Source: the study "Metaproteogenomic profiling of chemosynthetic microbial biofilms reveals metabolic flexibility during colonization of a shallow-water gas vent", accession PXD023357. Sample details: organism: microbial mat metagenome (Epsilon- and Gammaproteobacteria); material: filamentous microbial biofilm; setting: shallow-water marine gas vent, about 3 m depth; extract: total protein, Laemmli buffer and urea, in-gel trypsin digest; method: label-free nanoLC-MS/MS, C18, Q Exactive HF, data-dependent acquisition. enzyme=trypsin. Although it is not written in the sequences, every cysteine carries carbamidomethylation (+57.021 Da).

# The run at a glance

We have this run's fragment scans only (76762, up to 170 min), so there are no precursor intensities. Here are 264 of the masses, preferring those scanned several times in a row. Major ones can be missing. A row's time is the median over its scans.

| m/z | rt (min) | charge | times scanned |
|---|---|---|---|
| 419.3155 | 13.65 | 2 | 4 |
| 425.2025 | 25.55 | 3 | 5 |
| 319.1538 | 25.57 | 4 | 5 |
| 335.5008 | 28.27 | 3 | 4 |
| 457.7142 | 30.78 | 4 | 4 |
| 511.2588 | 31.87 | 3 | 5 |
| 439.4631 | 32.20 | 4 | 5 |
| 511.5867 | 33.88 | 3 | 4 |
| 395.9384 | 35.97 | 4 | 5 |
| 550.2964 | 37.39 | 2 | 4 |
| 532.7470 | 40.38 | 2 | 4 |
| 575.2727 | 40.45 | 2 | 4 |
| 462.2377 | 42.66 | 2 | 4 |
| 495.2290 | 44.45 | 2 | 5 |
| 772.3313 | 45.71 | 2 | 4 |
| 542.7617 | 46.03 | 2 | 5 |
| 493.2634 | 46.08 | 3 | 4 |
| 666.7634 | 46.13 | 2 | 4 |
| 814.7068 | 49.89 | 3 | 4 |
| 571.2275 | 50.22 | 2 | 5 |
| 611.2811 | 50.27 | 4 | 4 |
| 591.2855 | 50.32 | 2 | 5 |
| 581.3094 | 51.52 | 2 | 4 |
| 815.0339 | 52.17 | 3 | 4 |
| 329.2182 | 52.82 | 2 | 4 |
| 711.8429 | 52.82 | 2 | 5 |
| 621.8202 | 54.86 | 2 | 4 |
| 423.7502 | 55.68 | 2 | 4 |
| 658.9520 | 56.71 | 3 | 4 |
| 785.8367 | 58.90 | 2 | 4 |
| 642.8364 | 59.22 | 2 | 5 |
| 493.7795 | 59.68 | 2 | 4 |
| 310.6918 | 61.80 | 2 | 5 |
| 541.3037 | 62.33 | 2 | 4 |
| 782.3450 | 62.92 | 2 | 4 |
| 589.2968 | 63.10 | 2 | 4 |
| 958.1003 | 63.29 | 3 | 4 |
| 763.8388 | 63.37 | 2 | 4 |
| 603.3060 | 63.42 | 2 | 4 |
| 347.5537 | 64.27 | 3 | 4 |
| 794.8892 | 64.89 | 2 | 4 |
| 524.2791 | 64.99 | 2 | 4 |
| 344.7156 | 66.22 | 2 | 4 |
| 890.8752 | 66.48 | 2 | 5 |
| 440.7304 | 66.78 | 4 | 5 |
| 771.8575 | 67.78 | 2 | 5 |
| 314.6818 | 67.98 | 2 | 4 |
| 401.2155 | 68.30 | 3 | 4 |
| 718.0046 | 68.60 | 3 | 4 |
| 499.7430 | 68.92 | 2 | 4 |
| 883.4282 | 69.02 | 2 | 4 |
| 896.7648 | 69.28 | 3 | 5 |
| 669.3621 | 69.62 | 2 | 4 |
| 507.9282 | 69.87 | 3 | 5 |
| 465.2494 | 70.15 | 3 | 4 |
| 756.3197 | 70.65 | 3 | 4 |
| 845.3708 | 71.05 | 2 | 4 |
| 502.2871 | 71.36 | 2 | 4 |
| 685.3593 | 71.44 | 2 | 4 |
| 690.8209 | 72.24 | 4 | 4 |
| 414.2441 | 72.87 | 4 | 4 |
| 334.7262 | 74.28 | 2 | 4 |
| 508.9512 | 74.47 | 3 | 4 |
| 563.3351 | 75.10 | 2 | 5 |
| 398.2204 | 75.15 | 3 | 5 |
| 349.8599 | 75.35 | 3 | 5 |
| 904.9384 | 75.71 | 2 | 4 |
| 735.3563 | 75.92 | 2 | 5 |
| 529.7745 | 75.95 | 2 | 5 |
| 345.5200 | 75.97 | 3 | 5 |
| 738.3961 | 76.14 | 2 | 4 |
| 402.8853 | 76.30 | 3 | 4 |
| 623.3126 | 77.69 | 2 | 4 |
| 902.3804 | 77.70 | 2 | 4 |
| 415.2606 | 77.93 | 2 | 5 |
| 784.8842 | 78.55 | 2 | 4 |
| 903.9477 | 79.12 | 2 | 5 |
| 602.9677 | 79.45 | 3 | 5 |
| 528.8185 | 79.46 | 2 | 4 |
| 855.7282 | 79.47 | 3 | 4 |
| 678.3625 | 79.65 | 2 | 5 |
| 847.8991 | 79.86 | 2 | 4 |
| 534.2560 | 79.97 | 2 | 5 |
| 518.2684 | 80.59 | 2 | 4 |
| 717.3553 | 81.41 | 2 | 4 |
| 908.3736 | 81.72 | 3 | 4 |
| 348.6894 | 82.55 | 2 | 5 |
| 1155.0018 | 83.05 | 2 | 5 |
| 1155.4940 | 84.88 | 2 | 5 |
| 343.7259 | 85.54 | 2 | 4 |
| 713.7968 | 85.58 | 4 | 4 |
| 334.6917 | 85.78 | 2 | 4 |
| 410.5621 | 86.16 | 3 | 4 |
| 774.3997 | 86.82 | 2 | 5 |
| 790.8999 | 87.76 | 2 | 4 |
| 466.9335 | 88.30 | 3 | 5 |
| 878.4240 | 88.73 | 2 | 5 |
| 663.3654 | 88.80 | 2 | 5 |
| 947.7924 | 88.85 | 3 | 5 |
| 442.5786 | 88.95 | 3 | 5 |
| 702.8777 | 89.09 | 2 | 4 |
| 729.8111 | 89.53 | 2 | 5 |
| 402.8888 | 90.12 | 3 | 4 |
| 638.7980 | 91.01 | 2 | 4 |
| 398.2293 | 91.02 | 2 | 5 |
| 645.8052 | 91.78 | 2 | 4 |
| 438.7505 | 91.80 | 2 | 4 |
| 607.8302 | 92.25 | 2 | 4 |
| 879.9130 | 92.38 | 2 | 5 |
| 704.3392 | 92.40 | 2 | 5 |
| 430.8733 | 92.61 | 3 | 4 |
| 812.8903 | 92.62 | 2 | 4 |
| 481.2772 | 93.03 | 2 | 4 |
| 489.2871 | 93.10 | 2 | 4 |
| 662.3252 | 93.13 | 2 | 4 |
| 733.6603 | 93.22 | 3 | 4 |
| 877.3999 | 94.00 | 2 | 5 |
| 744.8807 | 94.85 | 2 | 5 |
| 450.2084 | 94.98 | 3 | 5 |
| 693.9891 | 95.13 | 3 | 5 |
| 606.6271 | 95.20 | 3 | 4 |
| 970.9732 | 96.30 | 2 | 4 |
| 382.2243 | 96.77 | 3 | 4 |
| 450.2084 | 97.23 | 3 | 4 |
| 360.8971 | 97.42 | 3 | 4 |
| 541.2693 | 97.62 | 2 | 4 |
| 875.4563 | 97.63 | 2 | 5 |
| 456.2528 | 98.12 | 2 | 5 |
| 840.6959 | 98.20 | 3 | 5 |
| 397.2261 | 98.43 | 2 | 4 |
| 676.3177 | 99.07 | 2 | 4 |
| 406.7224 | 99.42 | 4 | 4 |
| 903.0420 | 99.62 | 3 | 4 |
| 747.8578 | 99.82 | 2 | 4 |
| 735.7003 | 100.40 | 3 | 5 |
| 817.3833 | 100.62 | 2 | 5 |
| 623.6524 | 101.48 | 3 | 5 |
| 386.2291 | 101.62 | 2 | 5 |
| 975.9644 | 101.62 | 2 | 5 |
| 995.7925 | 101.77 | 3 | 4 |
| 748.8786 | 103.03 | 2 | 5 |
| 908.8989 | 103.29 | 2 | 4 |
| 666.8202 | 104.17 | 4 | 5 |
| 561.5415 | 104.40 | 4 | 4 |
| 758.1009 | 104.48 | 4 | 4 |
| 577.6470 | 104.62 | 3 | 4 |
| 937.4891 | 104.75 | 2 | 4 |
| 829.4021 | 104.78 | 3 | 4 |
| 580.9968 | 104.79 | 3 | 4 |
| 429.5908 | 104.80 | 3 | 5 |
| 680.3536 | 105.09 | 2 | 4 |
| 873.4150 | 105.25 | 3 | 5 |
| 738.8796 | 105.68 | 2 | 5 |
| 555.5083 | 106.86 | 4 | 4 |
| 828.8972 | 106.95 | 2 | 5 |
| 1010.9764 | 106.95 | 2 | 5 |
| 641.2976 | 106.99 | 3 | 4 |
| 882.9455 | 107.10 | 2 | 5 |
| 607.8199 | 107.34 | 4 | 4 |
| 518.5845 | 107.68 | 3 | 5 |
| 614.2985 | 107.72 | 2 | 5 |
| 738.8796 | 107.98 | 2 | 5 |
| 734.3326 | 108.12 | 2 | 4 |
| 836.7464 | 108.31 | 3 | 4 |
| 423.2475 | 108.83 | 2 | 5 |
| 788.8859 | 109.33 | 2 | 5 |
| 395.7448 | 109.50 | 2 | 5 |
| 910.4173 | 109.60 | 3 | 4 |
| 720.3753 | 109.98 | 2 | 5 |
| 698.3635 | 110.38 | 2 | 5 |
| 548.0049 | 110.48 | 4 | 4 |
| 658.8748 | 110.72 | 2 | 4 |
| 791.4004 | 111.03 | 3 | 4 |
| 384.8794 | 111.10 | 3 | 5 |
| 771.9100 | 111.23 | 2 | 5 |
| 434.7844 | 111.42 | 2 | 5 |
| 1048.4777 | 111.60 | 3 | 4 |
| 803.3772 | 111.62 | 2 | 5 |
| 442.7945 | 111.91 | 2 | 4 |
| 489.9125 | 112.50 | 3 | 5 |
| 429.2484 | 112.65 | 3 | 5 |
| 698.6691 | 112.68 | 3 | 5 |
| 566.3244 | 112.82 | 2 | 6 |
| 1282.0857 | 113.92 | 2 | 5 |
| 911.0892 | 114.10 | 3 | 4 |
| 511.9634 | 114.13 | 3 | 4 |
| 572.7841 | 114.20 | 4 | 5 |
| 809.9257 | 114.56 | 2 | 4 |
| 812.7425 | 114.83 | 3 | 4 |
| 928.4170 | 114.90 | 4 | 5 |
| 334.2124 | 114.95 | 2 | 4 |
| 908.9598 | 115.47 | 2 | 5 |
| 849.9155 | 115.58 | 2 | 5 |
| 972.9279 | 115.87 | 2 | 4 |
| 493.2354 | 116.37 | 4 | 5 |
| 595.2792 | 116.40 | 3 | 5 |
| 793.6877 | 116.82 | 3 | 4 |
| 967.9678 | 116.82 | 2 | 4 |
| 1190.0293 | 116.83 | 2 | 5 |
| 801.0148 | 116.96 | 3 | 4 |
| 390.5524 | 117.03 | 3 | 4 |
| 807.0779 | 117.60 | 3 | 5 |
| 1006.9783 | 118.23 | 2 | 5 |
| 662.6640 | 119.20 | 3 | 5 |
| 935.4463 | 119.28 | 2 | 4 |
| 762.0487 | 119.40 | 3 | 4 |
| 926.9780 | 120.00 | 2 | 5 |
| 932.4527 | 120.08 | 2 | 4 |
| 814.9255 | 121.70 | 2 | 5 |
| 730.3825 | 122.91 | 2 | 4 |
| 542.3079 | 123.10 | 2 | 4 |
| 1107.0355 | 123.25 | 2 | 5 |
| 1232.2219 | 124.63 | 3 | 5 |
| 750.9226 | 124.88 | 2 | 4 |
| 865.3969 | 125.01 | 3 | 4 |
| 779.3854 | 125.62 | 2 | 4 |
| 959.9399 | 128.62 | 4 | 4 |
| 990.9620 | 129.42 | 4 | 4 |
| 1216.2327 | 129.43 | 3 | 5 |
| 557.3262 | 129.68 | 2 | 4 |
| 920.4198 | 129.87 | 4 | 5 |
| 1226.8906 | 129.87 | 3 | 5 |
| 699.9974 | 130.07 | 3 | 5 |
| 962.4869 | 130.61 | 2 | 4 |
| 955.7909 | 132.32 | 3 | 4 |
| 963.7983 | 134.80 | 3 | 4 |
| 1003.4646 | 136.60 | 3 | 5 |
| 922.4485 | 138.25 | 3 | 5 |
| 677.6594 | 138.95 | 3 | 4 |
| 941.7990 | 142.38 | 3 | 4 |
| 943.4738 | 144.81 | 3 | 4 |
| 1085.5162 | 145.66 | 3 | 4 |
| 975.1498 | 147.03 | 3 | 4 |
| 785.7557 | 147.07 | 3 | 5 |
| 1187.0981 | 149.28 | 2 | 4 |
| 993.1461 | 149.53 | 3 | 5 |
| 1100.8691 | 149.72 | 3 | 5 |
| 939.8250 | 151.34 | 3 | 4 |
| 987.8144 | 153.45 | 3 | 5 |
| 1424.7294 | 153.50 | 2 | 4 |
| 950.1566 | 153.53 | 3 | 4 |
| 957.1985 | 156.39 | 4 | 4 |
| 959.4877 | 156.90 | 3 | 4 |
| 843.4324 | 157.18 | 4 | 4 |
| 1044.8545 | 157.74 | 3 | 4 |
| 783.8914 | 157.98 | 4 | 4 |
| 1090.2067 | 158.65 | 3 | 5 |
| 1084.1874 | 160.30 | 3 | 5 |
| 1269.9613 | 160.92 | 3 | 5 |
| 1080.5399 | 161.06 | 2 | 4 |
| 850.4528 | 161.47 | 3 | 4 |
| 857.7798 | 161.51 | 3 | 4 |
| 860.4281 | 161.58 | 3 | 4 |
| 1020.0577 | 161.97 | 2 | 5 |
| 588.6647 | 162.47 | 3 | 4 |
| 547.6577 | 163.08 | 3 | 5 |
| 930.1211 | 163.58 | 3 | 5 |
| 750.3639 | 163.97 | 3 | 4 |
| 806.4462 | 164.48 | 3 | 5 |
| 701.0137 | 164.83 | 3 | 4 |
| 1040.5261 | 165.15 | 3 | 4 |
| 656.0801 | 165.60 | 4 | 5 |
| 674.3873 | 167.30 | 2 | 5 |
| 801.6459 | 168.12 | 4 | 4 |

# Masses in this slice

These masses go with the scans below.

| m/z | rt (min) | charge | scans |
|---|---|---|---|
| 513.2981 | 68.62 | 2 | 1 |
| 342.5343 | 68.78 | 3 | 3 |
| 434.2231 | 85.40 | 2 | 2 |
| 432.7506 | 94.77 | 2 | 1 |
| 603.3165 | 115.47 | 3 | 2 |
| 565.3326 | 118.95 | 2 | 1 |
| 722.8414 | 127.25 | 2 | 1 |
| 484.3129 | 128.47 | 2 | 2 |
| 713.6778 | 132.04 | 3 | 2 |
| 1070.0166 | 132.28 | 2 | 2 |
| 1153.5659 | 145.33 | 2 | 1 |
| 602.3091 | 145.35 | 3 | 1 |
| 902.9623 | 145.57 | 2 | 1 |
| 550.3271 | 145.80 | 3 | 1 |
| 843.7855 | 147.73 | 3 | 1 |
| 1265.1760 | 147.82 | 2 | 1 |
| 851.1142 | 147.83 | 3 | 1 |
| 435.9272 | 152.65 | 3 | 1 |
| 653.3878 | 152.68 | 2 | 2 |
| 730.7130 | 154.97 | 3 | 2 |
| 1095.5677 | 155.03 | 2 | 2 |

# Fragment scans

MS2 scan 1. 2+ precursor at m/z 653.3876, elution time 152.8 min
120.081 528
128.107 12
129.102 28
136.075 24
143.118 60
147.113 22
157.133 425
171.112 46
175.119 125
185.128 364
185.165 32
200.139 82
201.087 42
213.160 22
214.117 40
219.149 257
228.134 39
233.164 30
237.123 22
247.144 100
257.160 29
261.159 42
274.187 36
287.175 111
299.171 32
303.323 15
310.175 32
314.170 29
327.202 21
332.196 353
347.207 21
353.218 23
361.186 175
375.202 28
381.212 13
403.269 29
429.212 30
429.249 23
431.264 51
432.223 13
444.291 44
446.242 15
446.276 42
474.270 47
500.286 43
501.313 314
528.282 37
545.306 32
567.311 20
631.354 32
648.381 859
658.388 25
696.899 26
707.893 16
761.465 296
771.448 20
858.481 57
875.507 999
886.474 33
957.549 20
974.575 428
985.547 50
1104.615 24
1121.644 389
Putative IDs:
1. AIFVNIFGGIVR | high, 99%
Identified fragments: 175.119: y1, 274.187: y2, 444.291: y4, 501.313: y5, 648.381: y6, 761.465: y7, 875.507: y8, 974.575: y9, 1121.644: y10, 185.128: b2, 332.196: b3, 431.264: b4, 545.306: b5, 658.388: b6, 257.160: y2-NH3, 631.354: y6-NH3, 858.481: y8-NH3, 957.549: y9-NH3, 1104.615: y10-NH3, 528.282: b5-NH3, 157.133: a2, 403.269: a4, 143.118: internal-GI-CO, 171.112: internal-GI, 185.165: internal-IV-CO, 200.139: internal-NI-CO, 213.160: internal-IV, 214.117: internal-VN, 219.149: internal-FV-CO, 228.134: internal-NI, 233.164: internal-IF-CO, 247.144: internal-FV, 261.159: internal-IF, 327.202: internal-VNI, 361.186: internal-FVN, 375.202: internal-NIF, 432.223: internal-NIFG, 474.270: internal-IFVN, 120.081: imm(F)

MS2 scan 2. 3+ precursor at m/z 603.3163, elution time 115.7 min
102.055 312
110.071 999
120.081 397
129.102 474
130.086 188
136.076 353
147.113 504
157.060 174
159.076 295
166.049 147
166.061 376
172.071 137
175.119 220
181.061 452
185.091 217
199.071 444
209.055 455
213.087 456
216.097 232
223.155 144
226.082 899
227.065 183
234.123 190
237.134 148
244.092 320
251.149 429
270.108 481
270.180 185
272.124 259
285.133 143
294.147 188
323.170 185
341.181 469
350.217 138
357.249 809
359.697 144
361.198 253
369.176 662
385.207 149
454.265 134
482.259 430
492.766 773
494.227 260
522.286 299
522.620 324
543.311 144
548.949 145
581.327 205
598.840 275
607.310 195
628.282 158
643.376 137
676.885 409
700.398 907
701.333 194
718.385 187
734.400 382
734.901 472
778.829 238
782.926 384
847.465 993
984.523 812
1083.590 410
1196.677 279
Putative IDs:
1. ENPDGVIVHFGGQTPLK | high, 99%
Identified fragments: 147.113: y1, 357.249: y3, 643.376: y6, 700.398: y7, 847.465: y8, 984.523: y9, 492.766: y9(2+), 1083.590: y10, 1196.677: y11, 598.840: y11(2+), 676.885: y13(2+), 734.400: y14(2+), 782.926: y15(2+), 522.286: y15(3+), 244.092: b2, 129.102: y1-H2O, 130.086: y1-NH3, 226.082: b2-H2O, 227.065: b2-NH3, 102.055: a1, 216.097: a2, 185.091: internal-PD-CO, 213.087: internal-PD, 237.134: internal-VH, 270.108: internal-PDG, 270.180: internal-GVI, 272.124: internal-DGV, 285.133: internal-HF, 350.217: internal-IVH, 369.176: internal-PDGV, 385.207: internal-DGVI, 482.259: internal-PDGVI, 581.327: internal-PDGVIV, 110.071: imm(H), 120.081: imm(F), 522.620: y15(3+) 13C, 734.901: y14(2+) 13C

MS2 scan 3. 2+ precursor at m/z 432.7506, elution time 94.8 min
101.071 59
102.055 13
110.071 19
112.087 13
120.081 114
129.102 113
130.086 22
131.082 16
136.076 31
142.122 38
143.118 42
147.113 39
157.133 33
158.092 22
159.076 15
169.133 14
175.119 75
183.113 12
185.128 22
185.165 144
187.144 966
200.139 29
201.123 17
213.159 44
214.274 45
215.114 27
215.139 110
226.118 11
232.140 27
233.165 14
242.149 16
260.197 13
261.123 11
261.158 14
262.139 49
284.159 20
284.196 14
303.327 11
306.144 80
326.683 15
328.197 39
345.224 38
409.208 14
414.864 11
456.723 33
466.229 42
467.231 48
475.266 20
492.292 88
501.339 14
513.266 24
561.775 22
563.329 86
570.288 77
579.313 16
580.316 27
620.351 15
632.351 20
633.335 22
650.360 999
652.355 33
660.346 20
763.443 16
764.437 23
Putative IDs:
1. TISAFLGR | high, 99%
Identified fragments: 175.119: y1, 232.140: y2, 345.224: y3, 492.292: y4, 563.329: y5, 650.360: y6, 763.443: y7, 215.139: b2, 158.092: y1-NH3, 215.114: y2-NH3, 328.197: y3-NH3, 475.266: y4-NH3, 632.351: y6-H2O, 633.335: y6-NH3, 284.159: b3-H2O, 187.144: a2, 131.082: internal-SA-CO, 159.076: internal-SA, 183.113: internal-IS-H2O, 201.123: internal-IS, 233.165: internal-FL-CO, 261.158: internal-FL, 306.144: internal-SAF, 112.087: imm(R-NH3), 120.081: imm(F)

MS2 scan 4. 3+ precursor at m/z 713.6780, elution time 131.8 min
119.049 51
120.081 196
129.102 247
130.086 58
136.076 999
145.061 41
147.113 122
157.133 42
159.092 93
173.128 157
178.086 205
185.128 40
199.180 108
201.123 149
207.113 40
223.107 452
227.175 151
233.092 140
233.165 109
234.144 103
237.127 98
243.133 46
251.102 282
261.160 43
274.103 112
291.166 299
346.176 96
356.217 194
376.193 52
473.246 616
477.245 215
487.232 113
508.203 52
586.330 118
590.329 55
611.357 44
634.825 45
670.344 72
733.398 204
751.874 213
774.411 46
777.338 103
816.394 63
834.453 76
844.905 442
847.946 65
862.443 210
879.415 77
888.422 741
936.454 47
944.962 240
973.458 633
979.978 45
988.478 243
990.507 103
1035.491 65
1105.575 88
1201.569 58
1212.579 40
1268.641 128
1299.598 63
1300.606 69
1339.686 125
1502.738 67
Putative IDs:
1. YSLSGEYAYDRPFLWGSK | high, 99%
Identified fragments: 147.113: y1, 234.144: y2, 291.166: y3, 477.245: y4, 590.329: y5, 834.453: y7, 1105.575: y9, 1268.641: y10, 634.825: y10(2+), 1339.686: y11, 670.344: y11(2+), 1502.738: y12, 751.874: y12(2+), 816.394: y13(2+), 844.905: y14(2+), 888.422: y15(2+), 944.962: y16(2+), 988.478: y17(2+), 251.102: b2, 129.102: y1-H2O, 130.086: y1-NH3, 879.415: y15-H2O(2+), 936.454: y16-NH3(2+), 233.092: b2-H2O, 346.176: b3-H2O, 223.107: a2, 145.061: internal-SG, 173.128: internal-SL-CO, 201.123: internal-SL, 233.165: internal-FL-CO, 261.160: internal-FL, 274.103: internal-SGE, 120.081: imm(F), 136.076: imm(Y), 159.092: imm(W)

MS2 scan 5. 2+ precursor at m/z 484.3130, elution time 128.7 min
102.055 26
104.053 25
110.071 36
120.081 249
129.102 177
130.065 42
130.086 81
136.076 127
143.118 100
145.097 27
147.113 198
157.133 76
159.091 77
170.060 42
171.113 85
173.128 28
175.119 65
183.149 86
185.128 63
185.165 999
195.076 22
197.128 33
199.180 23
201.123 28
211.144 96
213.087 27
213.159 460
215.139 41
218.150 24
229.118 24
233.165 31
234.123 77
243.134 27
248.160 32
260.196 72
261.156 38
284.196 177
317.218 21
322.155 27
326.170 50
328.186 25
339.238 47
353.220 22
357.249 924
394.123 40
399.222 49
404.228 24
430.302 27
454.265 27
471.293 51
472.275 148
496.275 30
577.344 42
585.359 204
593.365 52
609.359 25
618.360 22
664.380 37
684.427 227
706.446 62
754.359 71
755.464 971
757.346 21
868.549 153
Putative IDs:
1. VLAVLDPLK | high, 99%
Identified fragments: 147.113: y1, 260.196: y2, 357.249: y3, 472.275: y4, 585.359: y5, 684.427: y6, 755.464: y7, 868.549: y8, 213.159: b2, 284.196: b3, 129.102: y1-H2O, 130.086: y1-NH3, 339.238: y3-H2O, 454.265: y4-H2O, 593.365: b6-H2O, 185.165: a2, 143.118: internal-AV-CO, 157.133: internal-LA-CO, 171.113: internal-AV, 183.149: internal-PL-CO, 185.128: internal-LA, 201.123: internal-LD-CO, 211.144: internal-PL, 213.087: internal-DP, 229.118: internal-LD, 326.170: internal-LDP, 328.186: internal-VLD, 399.222: internal-AVLD

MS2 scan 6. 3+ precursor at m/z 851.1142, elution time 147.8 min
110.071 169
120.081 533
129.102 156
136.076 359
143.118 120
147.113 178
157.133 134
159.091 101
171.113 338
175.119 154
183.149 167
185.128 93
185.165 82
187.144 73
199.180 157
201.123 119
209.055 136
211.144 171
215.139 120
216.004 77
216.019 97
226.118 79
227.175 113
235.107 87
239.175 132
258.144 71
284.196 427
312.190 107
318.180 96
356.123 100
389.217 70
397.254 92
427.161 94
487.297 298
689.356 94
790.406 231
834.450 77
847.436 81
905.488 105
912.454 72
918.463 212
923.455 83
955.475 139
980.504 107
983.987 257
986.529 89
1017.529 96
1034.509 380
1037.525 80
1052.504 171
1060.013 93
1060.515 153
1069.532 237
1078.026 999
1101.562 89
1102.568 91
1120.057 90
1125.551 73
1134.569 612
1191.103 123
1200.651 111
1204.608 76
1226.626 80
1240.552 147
Putative IDs:
1. VAILSTGSELLELGEVQTSDAQIR and a sodium ion in place of a proton (+21.982 Da), position not fixed by the fragments | fairly high, 90%
Identified fragments: 175.119: y1, 487.297: y4, 689.356: y6, 790.406: y7, 918.463: y8, 1017.529: y9, 847.436: y15(2+), 955.475: y17(2+), 983.987: y18(2+), 1034.509: y19(2+), 1078.026: y20(2+), 1134.569: y21(2+), 1191.103: y22(2+), 1226.626: y23(2+), 171.113: b2, 284.196: b3, 143.118: a2, 157.133: internal-AI-CO, 185.128: internal-AI, 199.180: internal-IL-CO, 201.123: internal-LS, 227.175: internal-IL

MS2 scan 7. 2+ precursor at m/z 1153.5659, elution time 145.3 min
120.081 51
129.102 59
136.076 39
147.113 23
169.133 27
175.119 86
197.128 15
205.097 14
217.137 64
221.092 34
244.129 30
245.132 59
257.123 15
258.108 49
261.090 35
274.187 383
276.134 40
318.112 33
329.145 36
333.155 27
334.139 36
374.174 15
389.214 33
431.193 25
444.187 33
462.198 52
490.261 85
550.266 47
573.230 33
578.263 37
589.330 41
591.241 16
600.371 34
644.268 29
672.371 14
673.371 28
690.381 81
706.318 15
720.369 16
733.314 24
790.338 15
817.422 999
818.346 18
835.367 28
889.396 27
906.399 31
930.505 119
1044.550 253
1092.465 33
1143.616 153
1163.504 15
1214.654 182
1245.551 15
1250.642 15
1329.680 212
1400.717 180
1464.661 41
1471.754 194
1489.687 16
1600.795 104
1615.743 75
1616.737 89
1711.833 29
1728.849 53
Putative IDs:
1. LMEGFQEAADAVNVPMVT[Formyl]TVR | low, 40%
2. LMEGFQEAADAVNVPMVTT[Formyl]VR | low, 40%
Identified fragments (best match): 175.119: y1, 274.187: y2, 930.505: y8, 1044.550: y9, 1143.616: y10, 1214.654: y11, 1329.680: y12, 1400.717: y13, 1471.754: y14, 1600.795: y15, 1728.849: y16, 245.132: b2, 374.174: b3, 431.193: b4, 578.263: b5, 706.318: b6, 835.367: b7, 906.399: b8, 1092.465: b10, 1163.504: b11, 1711.833: y16-NH3, 1245.551: b12-NH3, 217.137: a2, 550.266: a5, 169.133: internal-VP-CO, 197.128: internal-VP, 205.097: internal-GF, 258.108: internal-QE, 261.090: internal-ME, 276.134: internal-FQ, 318.112: internal-MEG, 329.145: internal-QEA, 333.155: internal-GFQ, 334.139: internal-EGF, 462.198: internal-EGFQ, 120.081: imm(F)

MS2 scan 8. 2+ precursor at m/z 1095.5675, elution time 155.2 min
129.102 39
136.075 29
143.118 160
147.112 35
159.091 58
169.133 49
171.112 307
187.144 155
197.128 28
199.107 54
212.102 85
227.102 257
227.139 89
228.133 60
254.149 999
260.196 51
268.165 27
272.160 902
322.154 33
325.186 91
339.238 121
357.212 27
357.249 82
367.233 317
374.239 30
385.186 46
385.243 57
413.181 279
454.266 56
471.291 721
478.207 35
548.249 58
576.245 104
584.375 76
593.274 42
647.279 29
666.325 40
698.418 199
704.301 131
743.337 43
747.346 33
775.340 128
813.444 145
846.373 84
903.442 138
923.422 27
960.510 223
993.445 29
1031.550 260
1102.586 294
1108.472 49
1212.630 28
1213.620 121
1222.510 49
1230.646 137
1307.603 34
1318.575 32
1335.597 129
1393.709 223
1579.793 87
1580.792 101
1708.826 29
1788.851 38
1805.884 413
Putative IDs:
1. AVTIPEWYQAAFDNLPNLK | high, 99%
Identified fragments: 147.112: y1, 260.196: y2, 374.239: y3, 471.291: y4, 584.375: y5, 698.418: y6, 813.444: y7, 960.510: y8, 1031.550: y9, 1102.586: y10, 1230.646: y11, 1393.709: y12, 1579.793: y13, 1708.826: y14, 1805.884: y15, 903.442: y15(2+), 171.112: b2, 272.160: b3, 385.243: b4, 129.102: y1-H2O, 357.212: y3-NH3, 454.266: y4-NH3, 1212.630: y11-H2O, 1213.620: y11-NH3, 1788.851: y15-NH3, 254.149: b3-H2O, 367.233: b4-H2O, 143.118: a2, 357.249: a4, 199.107: internal-PE-CO, 212.102: internal-PN, 227.102: internal-PE, 228.133: internal-NL, 325.186: internal-NLP, 413.181: internal-PEW, 478.207: internal-WYQ, 576.245: internal-PEWY, 704.301: internal-PEWYQ, 775.340: internal-PEWYQA, 136.075: imm(Y), 159.091: imm(W), 1580.792: y13 13C

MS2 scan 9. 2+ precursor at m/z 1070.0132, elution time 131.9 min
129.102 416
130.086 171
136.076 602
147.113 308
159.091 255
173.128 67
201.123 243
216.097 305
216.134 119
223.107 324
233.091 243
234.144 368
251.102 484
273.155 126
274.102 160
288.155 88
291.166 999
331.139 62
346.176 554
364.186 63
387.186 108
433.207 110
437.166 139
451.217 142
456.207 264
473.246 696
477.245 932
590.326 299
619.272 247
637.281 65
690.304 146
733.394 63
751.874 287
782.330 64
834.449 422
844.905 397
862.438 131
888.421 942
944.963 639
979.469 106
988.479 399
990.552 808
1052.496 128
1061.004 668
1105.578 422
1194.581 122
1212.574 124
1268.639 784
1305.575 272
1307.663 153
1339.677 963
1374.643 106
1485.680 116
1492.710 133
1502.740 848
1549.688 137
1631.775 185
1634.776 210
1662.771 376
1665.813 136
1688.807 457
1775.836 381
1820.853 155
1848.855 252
The same neutral mass as scan 4, at another charge and at about the same time. Recurring here: scan 4's y10, y11, y12, y12(2+), y14(2+), y15(2+), y16(2+) and y17(2+).
Putative IDs:
1. YSLSGEYAYDRPFLWGSK | high, 99%
Identified fragments: 147.113: y1, 234.144: y2, 291.166: y3, 477.245: y4, 590.326: y5, 834.449: y7, 990.552: y8, 1105.578: y9, 1268.639: y10, 1339.677: y11, 1502.740: y12, 751.874: y12(2+), 1631.775: y13, 1688.807: y14, 844.905: y14(2+), 1775.836: y15, 888.421: y15(2+), 944.963: y16(2+), 988.479: y17(2+), 251.102: b2, 364.186: b3, 451.217: b4, 637.281: b6, 1305.575: b11, 1549.688: b13, 1662.771: b14, 1848.855: b15, 129.102: y1-H2O, 130.086: y1-NH3, 216.134: y2-H2O, 273.155: y3-H2O, 979.469: y17-H2O(2+), 233.091: b2-H2O, 346.176: b3-H2O, 433.207: b4-H2O, 619.272: b6-H2O, 782.330: b7-H2O, 223.107: a2, 1634.776: a14, 1820.853: a15, 1061.004: prec-H2O(2+), 173.128: internal-SL-CO, 201.123: internal-SL, 274.102: internal-SGE, 288.155: internal-SLS, 331.139: internal-WGS, 387.186: internal-LSGE, 437.166: internal-SGEY, 136.076: imm(Y), 159.091: imm(W)

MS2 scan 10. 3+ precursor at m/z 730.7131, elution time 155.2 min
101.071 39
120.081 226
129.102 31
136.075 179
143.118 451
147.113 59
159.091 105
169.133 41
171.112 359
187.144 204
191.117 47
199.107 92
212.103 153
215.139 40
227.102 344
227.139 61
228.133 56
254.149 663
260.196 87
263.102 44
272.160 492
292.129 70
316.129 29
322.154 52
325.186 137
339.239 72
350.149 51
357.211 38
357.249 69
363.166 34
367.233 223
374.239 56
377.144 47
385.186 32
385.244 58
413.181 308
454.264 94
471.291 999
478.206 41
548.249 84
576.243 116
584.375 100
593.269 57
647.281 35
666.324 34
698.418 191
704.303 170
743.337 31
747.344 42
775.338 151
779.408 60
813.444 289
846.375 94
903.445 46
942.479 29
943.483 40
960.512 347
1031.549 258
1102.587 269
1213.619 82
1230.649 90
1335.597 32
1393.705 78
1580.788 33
The same neutral mass as scan 8, in a different charge state and at about the same time. Shared peaks include scan 8's y6, y7, y8, y9, y10, y11, y12 and y15(2+).
Putative IDs:
1. AVTIPEWYQAAFDNLPNLK | high, 99%
Identified fragments: 147.113: y1, 260.196: y2, 374.239: y3, 471.291: y4, 584.375: y5, 698.418: y6, 813.444: y7, 960.512: y8, 1031.549: y9, 1102.587: y10, 1230.649: y11, 1393.705: y12, 903.445: y15(2+), 171.112: b2, 272.160: b3, 385.244: b4, 129.102: y1-H2O, 357.211: y3-NH3, 454.264: y4-NH3, 943.483: y8-NH3, 1213.619: y11-NH3, 254.149: b3-H2O, 367.233: b4-H2O, 779.408: b7-H2O, 143.118: a2, 357.249: a4, 187.144: internal-TI-CO, 199.107: internal-PE-CO, 212.103: internal-PN, 215.139: internal-TI, 227.102: internal-PE, 228.133: internal-NL, 263.102: internal-FD, 292.129: internal-YQ, 316.129: internal-EW, 322.154: internal-WY-CO, 325.186: internal-NLP, 350.149: internal-WY, 363.166: internal-YQA, 377.144: internal-FDN, 413.181: internal-PEW, 478.206: internal-WYQ, 576.243: internal-PEWY, 704.303: internal-PEWYQ, 775.338: internal-PEWYQA, 101.071: imm(Q), 120.081: imm(F), 136.075: imm(Y), 159.091: imm(W)

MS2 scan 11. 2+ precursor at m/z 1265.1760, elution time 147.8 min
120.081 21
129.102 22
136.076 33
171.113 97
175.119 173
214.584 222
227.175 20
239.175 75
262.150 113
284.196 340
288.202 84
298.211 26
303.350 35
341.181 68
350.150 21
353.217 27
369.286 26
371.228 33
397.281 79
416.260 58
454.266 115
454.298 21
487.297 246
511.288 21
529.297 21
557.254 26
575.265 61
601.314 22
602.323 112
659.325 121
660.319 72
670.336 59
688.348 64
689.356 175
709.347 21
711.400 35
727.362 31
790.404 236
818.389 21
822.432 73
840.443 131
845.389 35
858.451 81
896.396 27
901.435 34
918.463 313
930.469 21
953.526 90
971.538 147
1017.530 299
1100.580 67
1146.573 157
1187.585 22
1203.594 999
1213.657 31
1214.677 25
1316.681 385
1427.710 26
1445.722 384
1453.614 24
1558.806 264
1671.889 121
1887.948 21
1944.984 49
Relative to scan 6, the neutral mass is about 21.98 Da lighter. The peaks in common include that scan's b2, b3, y1, y4, y6, y7, y8 and y9.
Putative IDs:
1. VAILSTGSELLELGEVQTSDAQIR | high, 99%
Identified fragments: 175.119: y1, 288.202: y2, 416.260: y3, 487.297: y4, 602.323: y5, 689.356: y6, 790.404: y7, 918.463: y8, 1017.530: y9, 1146.573: y10, 1203.594: y11, 1316.681: y12, 1445.722: y13, 1558.806: y14, 1671.889: y15, 1887.948: y17, 1944.984: y18, 171.113: b2, 284.196: b3, 397.281: b4, 858.451: b9, 971.538: b10, 1213.657: b12, 901.435: y8-NH3, 1427.710: y13-H2O, 711.400: b8-H2O, 840.443: b9-H2O, 953.526: b10-H2O, 369.286: a4, 227.175: internal-IL, 298.211: internal-AIL

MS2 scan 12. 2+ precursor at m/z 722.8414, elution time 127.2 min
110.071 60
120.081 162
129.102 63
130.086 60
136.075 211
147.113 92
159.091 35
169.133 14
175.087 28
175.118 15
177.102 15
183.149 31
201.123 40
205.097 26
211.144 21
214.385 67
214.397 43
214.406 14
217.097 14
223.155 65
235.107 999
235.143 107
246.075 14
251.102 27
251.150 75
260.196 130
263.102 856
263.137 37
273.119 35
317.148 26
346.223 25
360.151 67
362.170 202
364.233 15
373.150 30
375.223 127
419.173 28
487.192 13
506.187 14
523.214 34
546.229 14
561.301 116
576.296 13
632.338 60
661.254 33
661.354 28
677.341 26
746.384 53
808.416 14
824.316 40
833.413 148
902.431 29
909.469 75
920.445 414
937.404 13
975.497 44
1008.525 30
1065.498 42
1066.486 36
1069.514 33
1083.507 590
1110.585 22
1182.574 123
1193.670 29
Putative IDs:
1. DFVYSSNAWDLK | high, 99%
Identified fragments: 147.113: y1, 260.196: y2, 375.223: y3, 561.301: y4, 632.338: y5, 746.384: y6, 833.413: y7, 920.445: y8, 1083.507: y9, 1182.574: y10, 263.102: b2, 362.170: b3, 129.102: y1-H2O, 130.086: y1-NH3, 902.431: y8-H2O, 1065.498: y9-H2O, 1066.486: y9-NH3, 235.107: a2, 235.143: internal-VY-CO, 251.102: internal-YS, 263.137: internal-VY, 273.119: internal-SNA, 360.151: internal-SSNA, 373.150: internal-AWD, 487.192: internal-NAWD, 120.081: imm(F), 136.075: imm(Y), 159.091: imm(W)

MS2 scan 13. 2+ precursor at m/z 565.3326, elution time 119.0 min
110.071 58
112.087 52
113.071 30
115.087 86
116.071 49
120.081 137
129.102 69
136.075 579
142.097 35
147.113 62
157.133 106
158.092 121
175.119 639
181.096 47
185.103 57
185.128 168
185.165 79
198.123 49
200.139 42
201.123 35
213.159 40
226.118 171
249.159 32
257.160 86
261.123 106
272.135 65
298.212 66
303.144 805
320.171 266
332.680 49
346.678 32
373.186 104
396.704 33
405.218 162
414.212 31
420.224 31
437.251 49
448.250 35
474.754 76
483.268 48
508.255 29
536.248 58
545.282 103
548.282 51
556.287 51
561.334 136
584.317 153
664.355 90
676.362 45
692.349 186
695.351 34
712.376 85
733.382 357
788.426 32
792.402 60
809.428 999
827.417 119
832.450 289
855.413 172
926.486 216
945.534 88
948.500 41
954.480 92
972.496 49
Putative IDs:
1. LAIVGDIVSSR | low, 50%
2. IAIVGDIVSSR | low, 50%
Identified fragments (best match): 175.119: y1, 448.250: y4, 561.334: y5, 676.362: y6, 733.382: y7, 832.450: y8, 945.534: y9, 185.128: b2, 298.212: b3, 158.092: y1-NH3, 157.133: a2, 112.087: imm(R-NH3)

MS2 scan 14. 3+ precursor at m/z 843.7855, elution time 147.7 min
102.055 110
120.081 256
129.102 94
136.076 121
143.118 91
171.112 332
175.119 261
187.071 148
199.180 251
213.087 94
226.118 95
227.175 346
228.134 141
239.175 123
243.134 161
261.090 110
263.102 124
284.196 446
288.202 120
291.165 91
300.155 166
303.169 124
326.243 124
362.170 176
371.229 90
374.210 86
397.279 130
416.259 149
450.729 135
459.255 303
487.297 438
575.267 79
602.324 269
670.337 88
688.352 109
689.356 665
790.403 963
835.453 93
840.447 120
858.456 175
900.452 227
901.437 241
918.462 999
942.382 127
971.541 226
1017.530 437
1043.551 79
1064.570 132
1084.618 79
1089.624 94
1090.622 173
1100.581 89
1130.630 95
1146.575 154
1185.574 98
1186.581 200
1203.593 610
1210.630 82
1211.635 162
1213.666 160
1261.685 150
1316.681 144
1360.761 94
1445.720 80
Same neutral mass as scan 11, in a different charge state and at about the same time. Recurring here: that scan's y6, y7, y8, y9, y10, y11, y12 and y13.
Putative IDs:
1. VAILSTGSELLELGEVQTSDAQIR | high, 99%
Identified fragments: 175.119: y1, 288.202: y2, 416.259: y3, 487.297: y4, 602.324: y5, 689.356: y6, 790.403: y7, 918.462: y8, 1017.530: y9, 1146.575: y10, 1203.593: y11, 1316.681: y12, 1445.720: y13, 171.112: b2, 284.196: b3, 397.279: b4, 858.456: b9, 971.541: b10, 1084.618: b11, 1213.666: b12, 900.452: y8-H2O, 901.437: y8-NH3, 450.729: y8-H2O(2+), 1185.574: y11-H2O, 840.447: b9-H2O, 143.118: a2, 187.071: internal-GE, 199.180: internal-IL-CO, 227.175: internal-IL, 228.134: internal-VQ, 243.134: internal-EL, 300.155: internal-ELG, 102.055: imm(E)

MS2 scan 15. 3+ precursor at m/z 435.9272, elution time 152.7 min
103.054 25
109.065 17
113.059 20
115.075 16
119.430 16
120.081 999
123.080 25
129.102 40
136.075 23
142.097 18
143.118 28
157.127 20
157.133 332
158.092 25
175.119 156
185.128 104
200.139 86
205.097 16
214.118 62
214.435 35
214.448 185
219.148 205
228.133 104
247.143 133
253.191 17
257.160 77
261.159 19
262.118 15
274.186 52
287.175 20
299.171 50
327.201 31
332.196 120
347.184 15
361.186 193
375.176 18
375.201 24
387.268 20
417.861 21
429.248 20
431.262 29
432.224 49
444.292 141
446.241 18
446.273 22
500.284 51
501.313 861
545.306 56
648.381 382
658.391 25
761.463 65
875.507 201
The same neutral mass as scan 1, at another charge and at about the same time. Shared peaks include scan 1's b6, y1, y2, y4, y5, y6, y7 and y8.
Putative IDs:
1. AIFVNIFGGIVR | high, 99%
Identified fragments: 175.119: y1, 274.186: y2, 387.268: y3, 444.292: y4, 501.313: y5, 648.381: y6, 761.463: y7, 875.507: y8, 185.128: b2, 332.196: b3, 431.262: b4, 545.306: b5, 658.391: b6, 158.092: y1-NH3, 257.160: y2-NH3, 157.133: a2, 200.139: internal-NI-CO, 205.097: internal-FG, 214.118: internal-VN, 219.148: internal-FV-CO, 228.133: internal-NI, 247.143: internal-FV, 261.159: internal-IF, 262.118: internal-FGG, 327.201: internal-VNI, 361.186: internal-FVN, 375.201: internal-NIF, 432.224: internal-NIFG, 120.081: imm(F)

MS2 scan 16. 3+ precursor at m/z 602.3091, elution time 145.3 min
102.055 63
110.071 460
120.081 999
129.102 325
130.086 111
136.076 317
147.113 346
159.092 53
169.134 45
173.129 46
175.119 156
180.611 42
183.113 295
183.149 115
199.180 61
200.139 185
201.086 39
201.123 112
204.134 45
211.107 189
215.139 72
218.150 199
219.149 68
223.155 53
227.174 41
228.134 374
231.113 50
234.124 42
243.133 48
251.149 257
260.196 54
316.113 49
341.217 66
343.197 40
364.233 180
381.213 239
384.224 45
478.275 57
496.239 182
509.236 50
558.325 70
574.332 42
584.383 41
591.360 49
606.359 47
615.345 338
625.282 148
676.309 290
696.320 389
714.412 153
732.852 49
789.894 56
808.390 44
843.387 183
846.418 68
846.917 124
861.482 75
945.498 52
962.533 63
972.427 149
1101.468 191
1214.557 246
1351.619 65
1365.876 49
Putative IDs:
1. LNLLHLEEFAEDYAK | high, 99%
Identified fragments: 147.113: y1, 218.150: y2, 381.213: y3, 496.239: y4, 625.282: y5, 696.320: y6, 843.387: y7, 972.427: y8, 1101.468: y9, 1214.557: y10, 1351.619: y11, 676.309: y11(2+), 732.852: y12(2+), 846.418: y14(2+), 228.134: b2, 341.217: b3, 591.360: b5, 962.533: b8, 129.102: y1-H2O, 130.086: y1-NH3, 201.123: y2-NH3, 211.107: b2-NH3, 574.332: b5-NH3, 945.498: b8-NH3, 200.139: a2, 199.180: internal-LL-CO, 201.086: internal-AE, 215.139: internal-LE-CO, 223.155: internal-LH-CO, 227.174: internal-LL, 243.133: internal-LE, 251.149: internal-LH, 316.113: internal-AED, 364.233: internal-LLH, 478.275: internal-NLLH, 509.236: internal-HLEE, 102.055: imm(E), 110.071: imm(H), 120.081: imm(F), 136.076: imm(Y), 846.917: y14(2+) 13C

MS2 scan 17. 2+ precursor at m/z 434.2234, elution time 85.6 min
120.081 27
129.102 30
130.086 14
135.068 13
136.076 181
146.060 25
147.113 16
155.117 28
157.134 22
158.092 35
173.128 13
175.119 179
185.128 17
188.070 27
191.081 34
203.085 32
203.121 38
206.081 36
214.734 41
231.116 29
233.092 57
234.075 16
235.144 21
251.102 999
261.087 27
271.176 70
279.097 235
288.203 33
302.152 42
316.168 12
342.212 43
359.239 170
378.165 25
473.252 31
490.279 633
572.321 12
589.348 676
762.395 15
Putative IDs:
1. DYVMALR | high, 98%
Identified fragments: 175.119: y1, 288.203: y2, 359.239: y3, 490.279: y4, 589.348: y5, 279.097: b2, 378.165: b3, 158.092: y1-NH3, 271.176: y2-NH3, 342.212: y3-NH3, 473.252: y4-NH3, 572.321: y5-NH3, 261.087: b2-H2O, 251.102: a2, 157.134: internal-AL-CO, 185.128: internal-AL, 203.085: internal-MA, 203.121: internal-VM-CO, 231.116: internal-VM, 302.152: internal-VMA, 316.168: internal-MAL, 136.076: imm(Y)

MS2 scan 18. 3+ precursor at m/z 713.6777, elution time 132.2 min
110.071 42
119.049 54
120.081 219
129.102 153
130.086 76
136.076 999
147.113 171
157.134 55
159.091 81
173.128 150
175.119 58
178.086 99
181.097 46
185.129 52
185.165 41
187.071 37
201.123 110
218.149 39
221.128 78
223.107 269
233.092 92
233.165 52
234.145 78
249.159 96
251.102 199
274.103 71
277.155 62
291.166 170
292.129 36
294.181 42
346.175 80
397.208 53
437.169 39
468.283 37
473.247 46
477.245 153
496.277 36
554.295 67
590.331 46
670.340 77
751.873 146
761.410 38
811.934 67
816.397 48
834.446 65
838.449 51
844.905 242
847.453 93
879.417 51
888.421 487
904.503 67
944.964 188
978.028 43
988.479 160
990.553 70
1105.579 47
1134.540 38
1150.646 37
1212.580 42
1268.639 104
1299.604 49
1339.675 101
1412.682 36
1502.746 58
Same neutral mass as scan 9, in a different charge state and at about the same time. The peaks in common include scan 9's y10, y11, y12, y12(2+), y14(2+), y15(2+), y16(2+) and y17(2+).
Putative IDs:
1. YSLSGEYAYDRPFLWGSK | high, 99%
Identified fragments: 147.113: y1, 234.145: y2, 291.166: y3, 477.245: y4, 590.331: y5, 834.446: y7, 990.553: y8, 1105.579: y9, 1268.639: y10, 1339.675: y11, 670.340: y11(2+), 1502.746: y12, 751.873: y12(2+), 816.397: y13(2+), 844.905: y14(2+), 888.421: y15(2+), 944.964: y16(2+), 988.479: y17(2+), 251.102: b2, 129.102: y1-H2O, 130.086: y1-NH3, 879.417: y15-H2O(2+), 233.092: b2-H2O, 346.175: b3-H2O, 223.107: a2, 173.128: internal-SL-CO, 187.071: internal-GE, 201.123: internal-SL, 274.103: internal-SGE, 437.169: internal-SGEY, 120.081: imm(F), 136.076: imm(Y), 159.091: imm(W)

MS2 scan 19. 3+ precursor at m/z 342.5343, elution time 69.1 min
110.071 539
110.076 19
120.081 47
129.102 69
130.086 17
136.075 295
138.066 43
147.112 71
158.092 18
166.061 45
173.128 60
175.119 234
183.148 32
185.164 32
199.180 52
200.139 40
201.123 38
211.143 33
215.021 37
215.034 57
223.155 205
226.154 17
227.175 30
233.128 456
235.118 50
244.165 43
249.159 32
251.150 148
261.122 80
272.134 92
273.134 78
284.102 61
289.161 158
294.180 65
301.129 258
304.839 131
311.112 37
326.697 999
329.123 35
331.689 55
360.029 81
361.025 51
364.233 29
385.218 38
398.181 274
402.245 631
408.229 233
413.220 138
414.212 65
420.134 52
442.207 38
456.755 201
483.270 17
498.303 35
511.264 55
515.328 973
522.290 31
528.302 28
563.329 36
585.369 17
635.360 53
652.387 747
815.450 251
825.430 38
Putative IDs:
1. LPYHIINR | high, 99%
Identified fragments: 175.119: y1, 289.161: y2, 402.245: y3, 515.328: y4, 652.387: y5, 326.697: y5(2+), 815.450: y6, 408.229: y6(2+), 456.755: y7(2+), 304.839: y7(3+), 211.143: b2, 511.264: b4, 158.092: y1-NH3, 272.134: y2-NH3, 385.218: y3-NH3, 498.303: y4-NH3, 635.360: y5-NH3, 183.148: a2, 483.270: a4, 199.180: internal-II-CO, 223.155: internal-HI-CO, 227.175: internal-II, 233.128: internal-PY-CO, 251.150: internal-HI, 261.122: internal-PY, 273.134: internal-YH-CO, 301.129: internal-YH, 364.233: internal-HII, 398.181: internal-PYH, 414.212: internal-YHI, 110.071: imm(H), 136.075: imm(Y)

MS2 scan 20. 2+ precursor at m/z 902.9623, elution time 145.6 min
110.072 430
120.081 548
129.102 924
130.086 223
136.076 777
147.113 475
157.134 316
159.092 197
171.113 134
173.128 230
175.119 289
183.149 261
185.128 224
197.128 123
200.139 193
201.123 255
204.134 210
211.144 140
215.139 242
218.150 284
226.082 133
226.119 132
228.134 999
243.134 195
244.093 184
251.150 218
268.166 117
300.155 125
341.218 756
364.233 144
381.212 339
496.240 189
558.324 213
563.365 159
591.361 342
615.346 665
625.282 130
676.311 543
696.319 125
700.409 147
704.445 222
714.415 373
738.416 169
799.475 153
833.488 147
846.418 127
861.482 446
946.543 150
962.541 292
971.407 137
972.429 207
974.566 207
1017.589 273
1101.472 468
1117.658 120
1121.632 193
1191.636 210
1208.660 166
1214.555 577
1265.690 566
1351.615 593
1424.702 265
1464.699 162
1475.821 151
The same neutral mass as scan 16, in a different charge state and at about the same time. The peaks in common include that scan's y5, y6, y8, y9, y10, y11, y11(2+) and y14(2+).
Putative IDs:
1. LNLLHLEEFAEDYAK | high, 99%
Identified fragments: 147.113: y1, 218.150: y2, 381.212: y3, 496.240: y4, 625.282: y5, 696.319: y6, 972.429: y8, 1101.472: y9, 1214.555: y10, 1351.615: y11, 676.311: y11(2+), 1464.699: y12, 846.418: y14(2+), 228.134: b2, 341.218: b3, 591.361: b5, 704.445: b6, 833.488: b7, 1424.702: b12, 129.102: y1-H2O, 130.086: y1-NH3, 201.123: y2-NH3, 200.139: a2, 563.365: a5, 215.139: internal-LE-CO, 243.134: internal-LE, 251.150: internal-LH, 364.233: internal-LLH, 110.072: imm(H), 120.081: imm(F), 136.076: imm(Y)
Likely also present: ENSPIGSFLFVGPTGVGK (2+, m/z 903.48): 204.134: y2, 244.093: b2, 558.324: y6, 615.346: y7, 714.415: y8, 861.482: y9, 974.566: y10, 1121.632: y11, 1208.660: y12, 1265.690: y13, 1475.821: y15

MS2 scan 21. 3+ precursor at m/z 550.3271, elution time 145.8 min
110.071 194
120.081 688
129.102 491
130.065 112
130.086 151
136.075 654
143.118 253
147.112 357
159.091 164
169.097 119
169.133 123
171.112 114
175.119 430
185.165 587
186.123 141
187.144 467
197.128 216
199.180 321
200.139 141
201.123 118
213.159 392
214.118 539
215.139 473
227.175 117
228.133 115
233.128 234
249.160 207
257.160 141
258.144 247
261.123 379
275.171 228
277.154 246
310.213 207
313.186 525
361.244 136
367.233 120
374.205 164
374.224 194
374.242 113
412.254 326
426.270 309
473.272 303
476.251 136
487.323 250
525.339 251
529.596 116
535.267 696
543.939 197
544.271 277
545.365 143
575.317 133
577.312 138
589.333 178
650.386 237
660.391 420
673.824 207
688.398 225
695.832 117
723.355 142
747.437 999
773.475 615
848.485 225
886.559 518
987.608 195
Putative IDs:
1. VNVVIYITPYIVQK | high, 99%
Identified fragments: 147.112: y1, 275.171: y2, 374.242: y3, 487.323: y4, 650.386: y5, 747.437: y6, 374.224: y6(2+), 848.485: y7, 214.118: b2, 313.186: b3, 412.254: b4, 525.339: b5, 688.398: b6, 129.102: y1-H2O, 130.086: y1-NH3, 257.160: y2-H2O, 258.144: y2-NH3, 186.123: a2, 374.205: internal-PYI, 426.270: internal-NVVI, 473.272: internal-PYIV, 136.075: imm(Y)

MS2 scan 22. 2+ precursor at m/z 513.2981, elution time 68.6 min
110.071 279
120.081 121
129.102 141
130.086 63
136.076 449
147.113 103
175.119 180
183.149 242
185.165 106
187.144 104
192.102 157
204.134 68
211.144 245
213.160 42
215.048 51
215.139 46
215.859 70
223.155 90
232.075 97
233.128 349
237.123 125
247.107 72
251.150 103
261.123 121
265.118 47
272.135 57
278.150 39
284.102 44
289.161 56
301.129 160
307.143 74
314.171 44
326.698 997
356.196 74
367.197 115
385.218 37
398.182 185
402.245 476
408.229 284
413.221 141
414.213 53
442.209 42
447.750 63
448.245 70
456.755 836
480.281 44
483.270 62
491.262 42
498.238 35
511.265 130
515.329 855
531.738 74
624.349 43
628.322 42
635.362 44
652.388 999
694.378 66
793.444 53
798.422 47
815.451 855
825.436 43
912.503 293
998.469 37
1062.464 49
The same neutral mass as scan 19, in a different charge state. Recurring here: that scan's y2, y3, y4, y5, y5(2+), y6, y6(2+) and y7(2+).
Putative IDs:
1. LPYHIINR | high, 99%
Identified fragments: 175.119: y1, 289.161: y2, 402.245: y3, 515.329: y4, 652.388: y5, 326.698: y5(2+), 815.451: y6, 408.229: y6(2+), 912.503: y7, 456.755: y7(2+), 211.144: b2, 511.265: b4, 624.349: b5, 272.135: y2-NH3, 385.218: y3-NH3, 635.362: y5-NH3, 798.422: y6-NH3, 448.245: y7-NH3(2+), 356.196: b3-H2O, 183.149: a2, 483.270: a4, 223.155: internal-HI-CO, 233.128: internal-PY-CO, 251.150: internal-HI, 261.123: internal-PY, 301.129: internal-YH, 398.182: internal-PYH, 414.213: internal-YHI, 110.071: imm(H), 136.076: imm(Y)

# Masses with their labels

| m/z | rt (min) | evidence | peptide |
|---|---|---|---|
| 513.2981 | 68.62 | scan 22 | LPYHIINR |
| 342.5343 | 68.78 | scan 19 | LPYHIINR |
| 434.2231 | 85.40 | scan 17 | DYVMALR |
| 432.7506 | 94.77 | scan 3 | TISAFLGR |
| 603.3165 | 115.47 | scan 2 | ENPDGVIVHFGGQTPLK |
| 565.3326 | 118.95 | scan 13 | LAIVGDIVSSR (I or L uncertain) |
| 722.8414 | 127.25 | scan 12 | DFVYSSNAWDLK |
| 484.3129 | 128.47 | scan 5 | VLAVLDPLK |
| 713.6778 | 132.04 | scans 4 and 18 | YSLSGEYAYDRPFLWGSK |
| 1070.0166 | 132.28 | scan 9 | YSLSGEYAYDRPFLWGSK |
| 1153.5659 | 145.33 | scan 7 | LMEGFQEAADAVNVPMVT[Formyl]TVR (site uncertain) |
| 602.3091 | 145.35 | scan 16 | LNLLHLEEFAEDYAK |
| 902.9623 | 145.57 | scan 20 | LNLLHLEEFAEDYAK |
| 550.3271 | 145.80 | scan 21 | VNVVIYITPYIVQK |
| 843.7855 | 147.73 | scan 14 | VAILSTGSELLELGEVQTSDAQIR |
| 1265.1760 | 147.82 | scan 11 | VAILSTGSELLELGEVQTSDAQIR |
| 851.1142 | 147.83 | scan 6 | VAILSTGSELLELGEVQTSDAQIR and a sodium ion in place of a proton (+21.982 Da), position not fixed by the fragments |
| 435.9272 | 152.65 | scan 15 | AIFVNIFGGIVR |
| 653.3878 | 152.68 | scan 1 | AIFVNIFGGIVR |
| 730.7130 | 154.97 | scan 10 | AVTIPEWYQAAFDNLPNLK |
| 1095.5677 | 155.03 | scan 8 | AVTIPEWYQAAFDNLPNLK |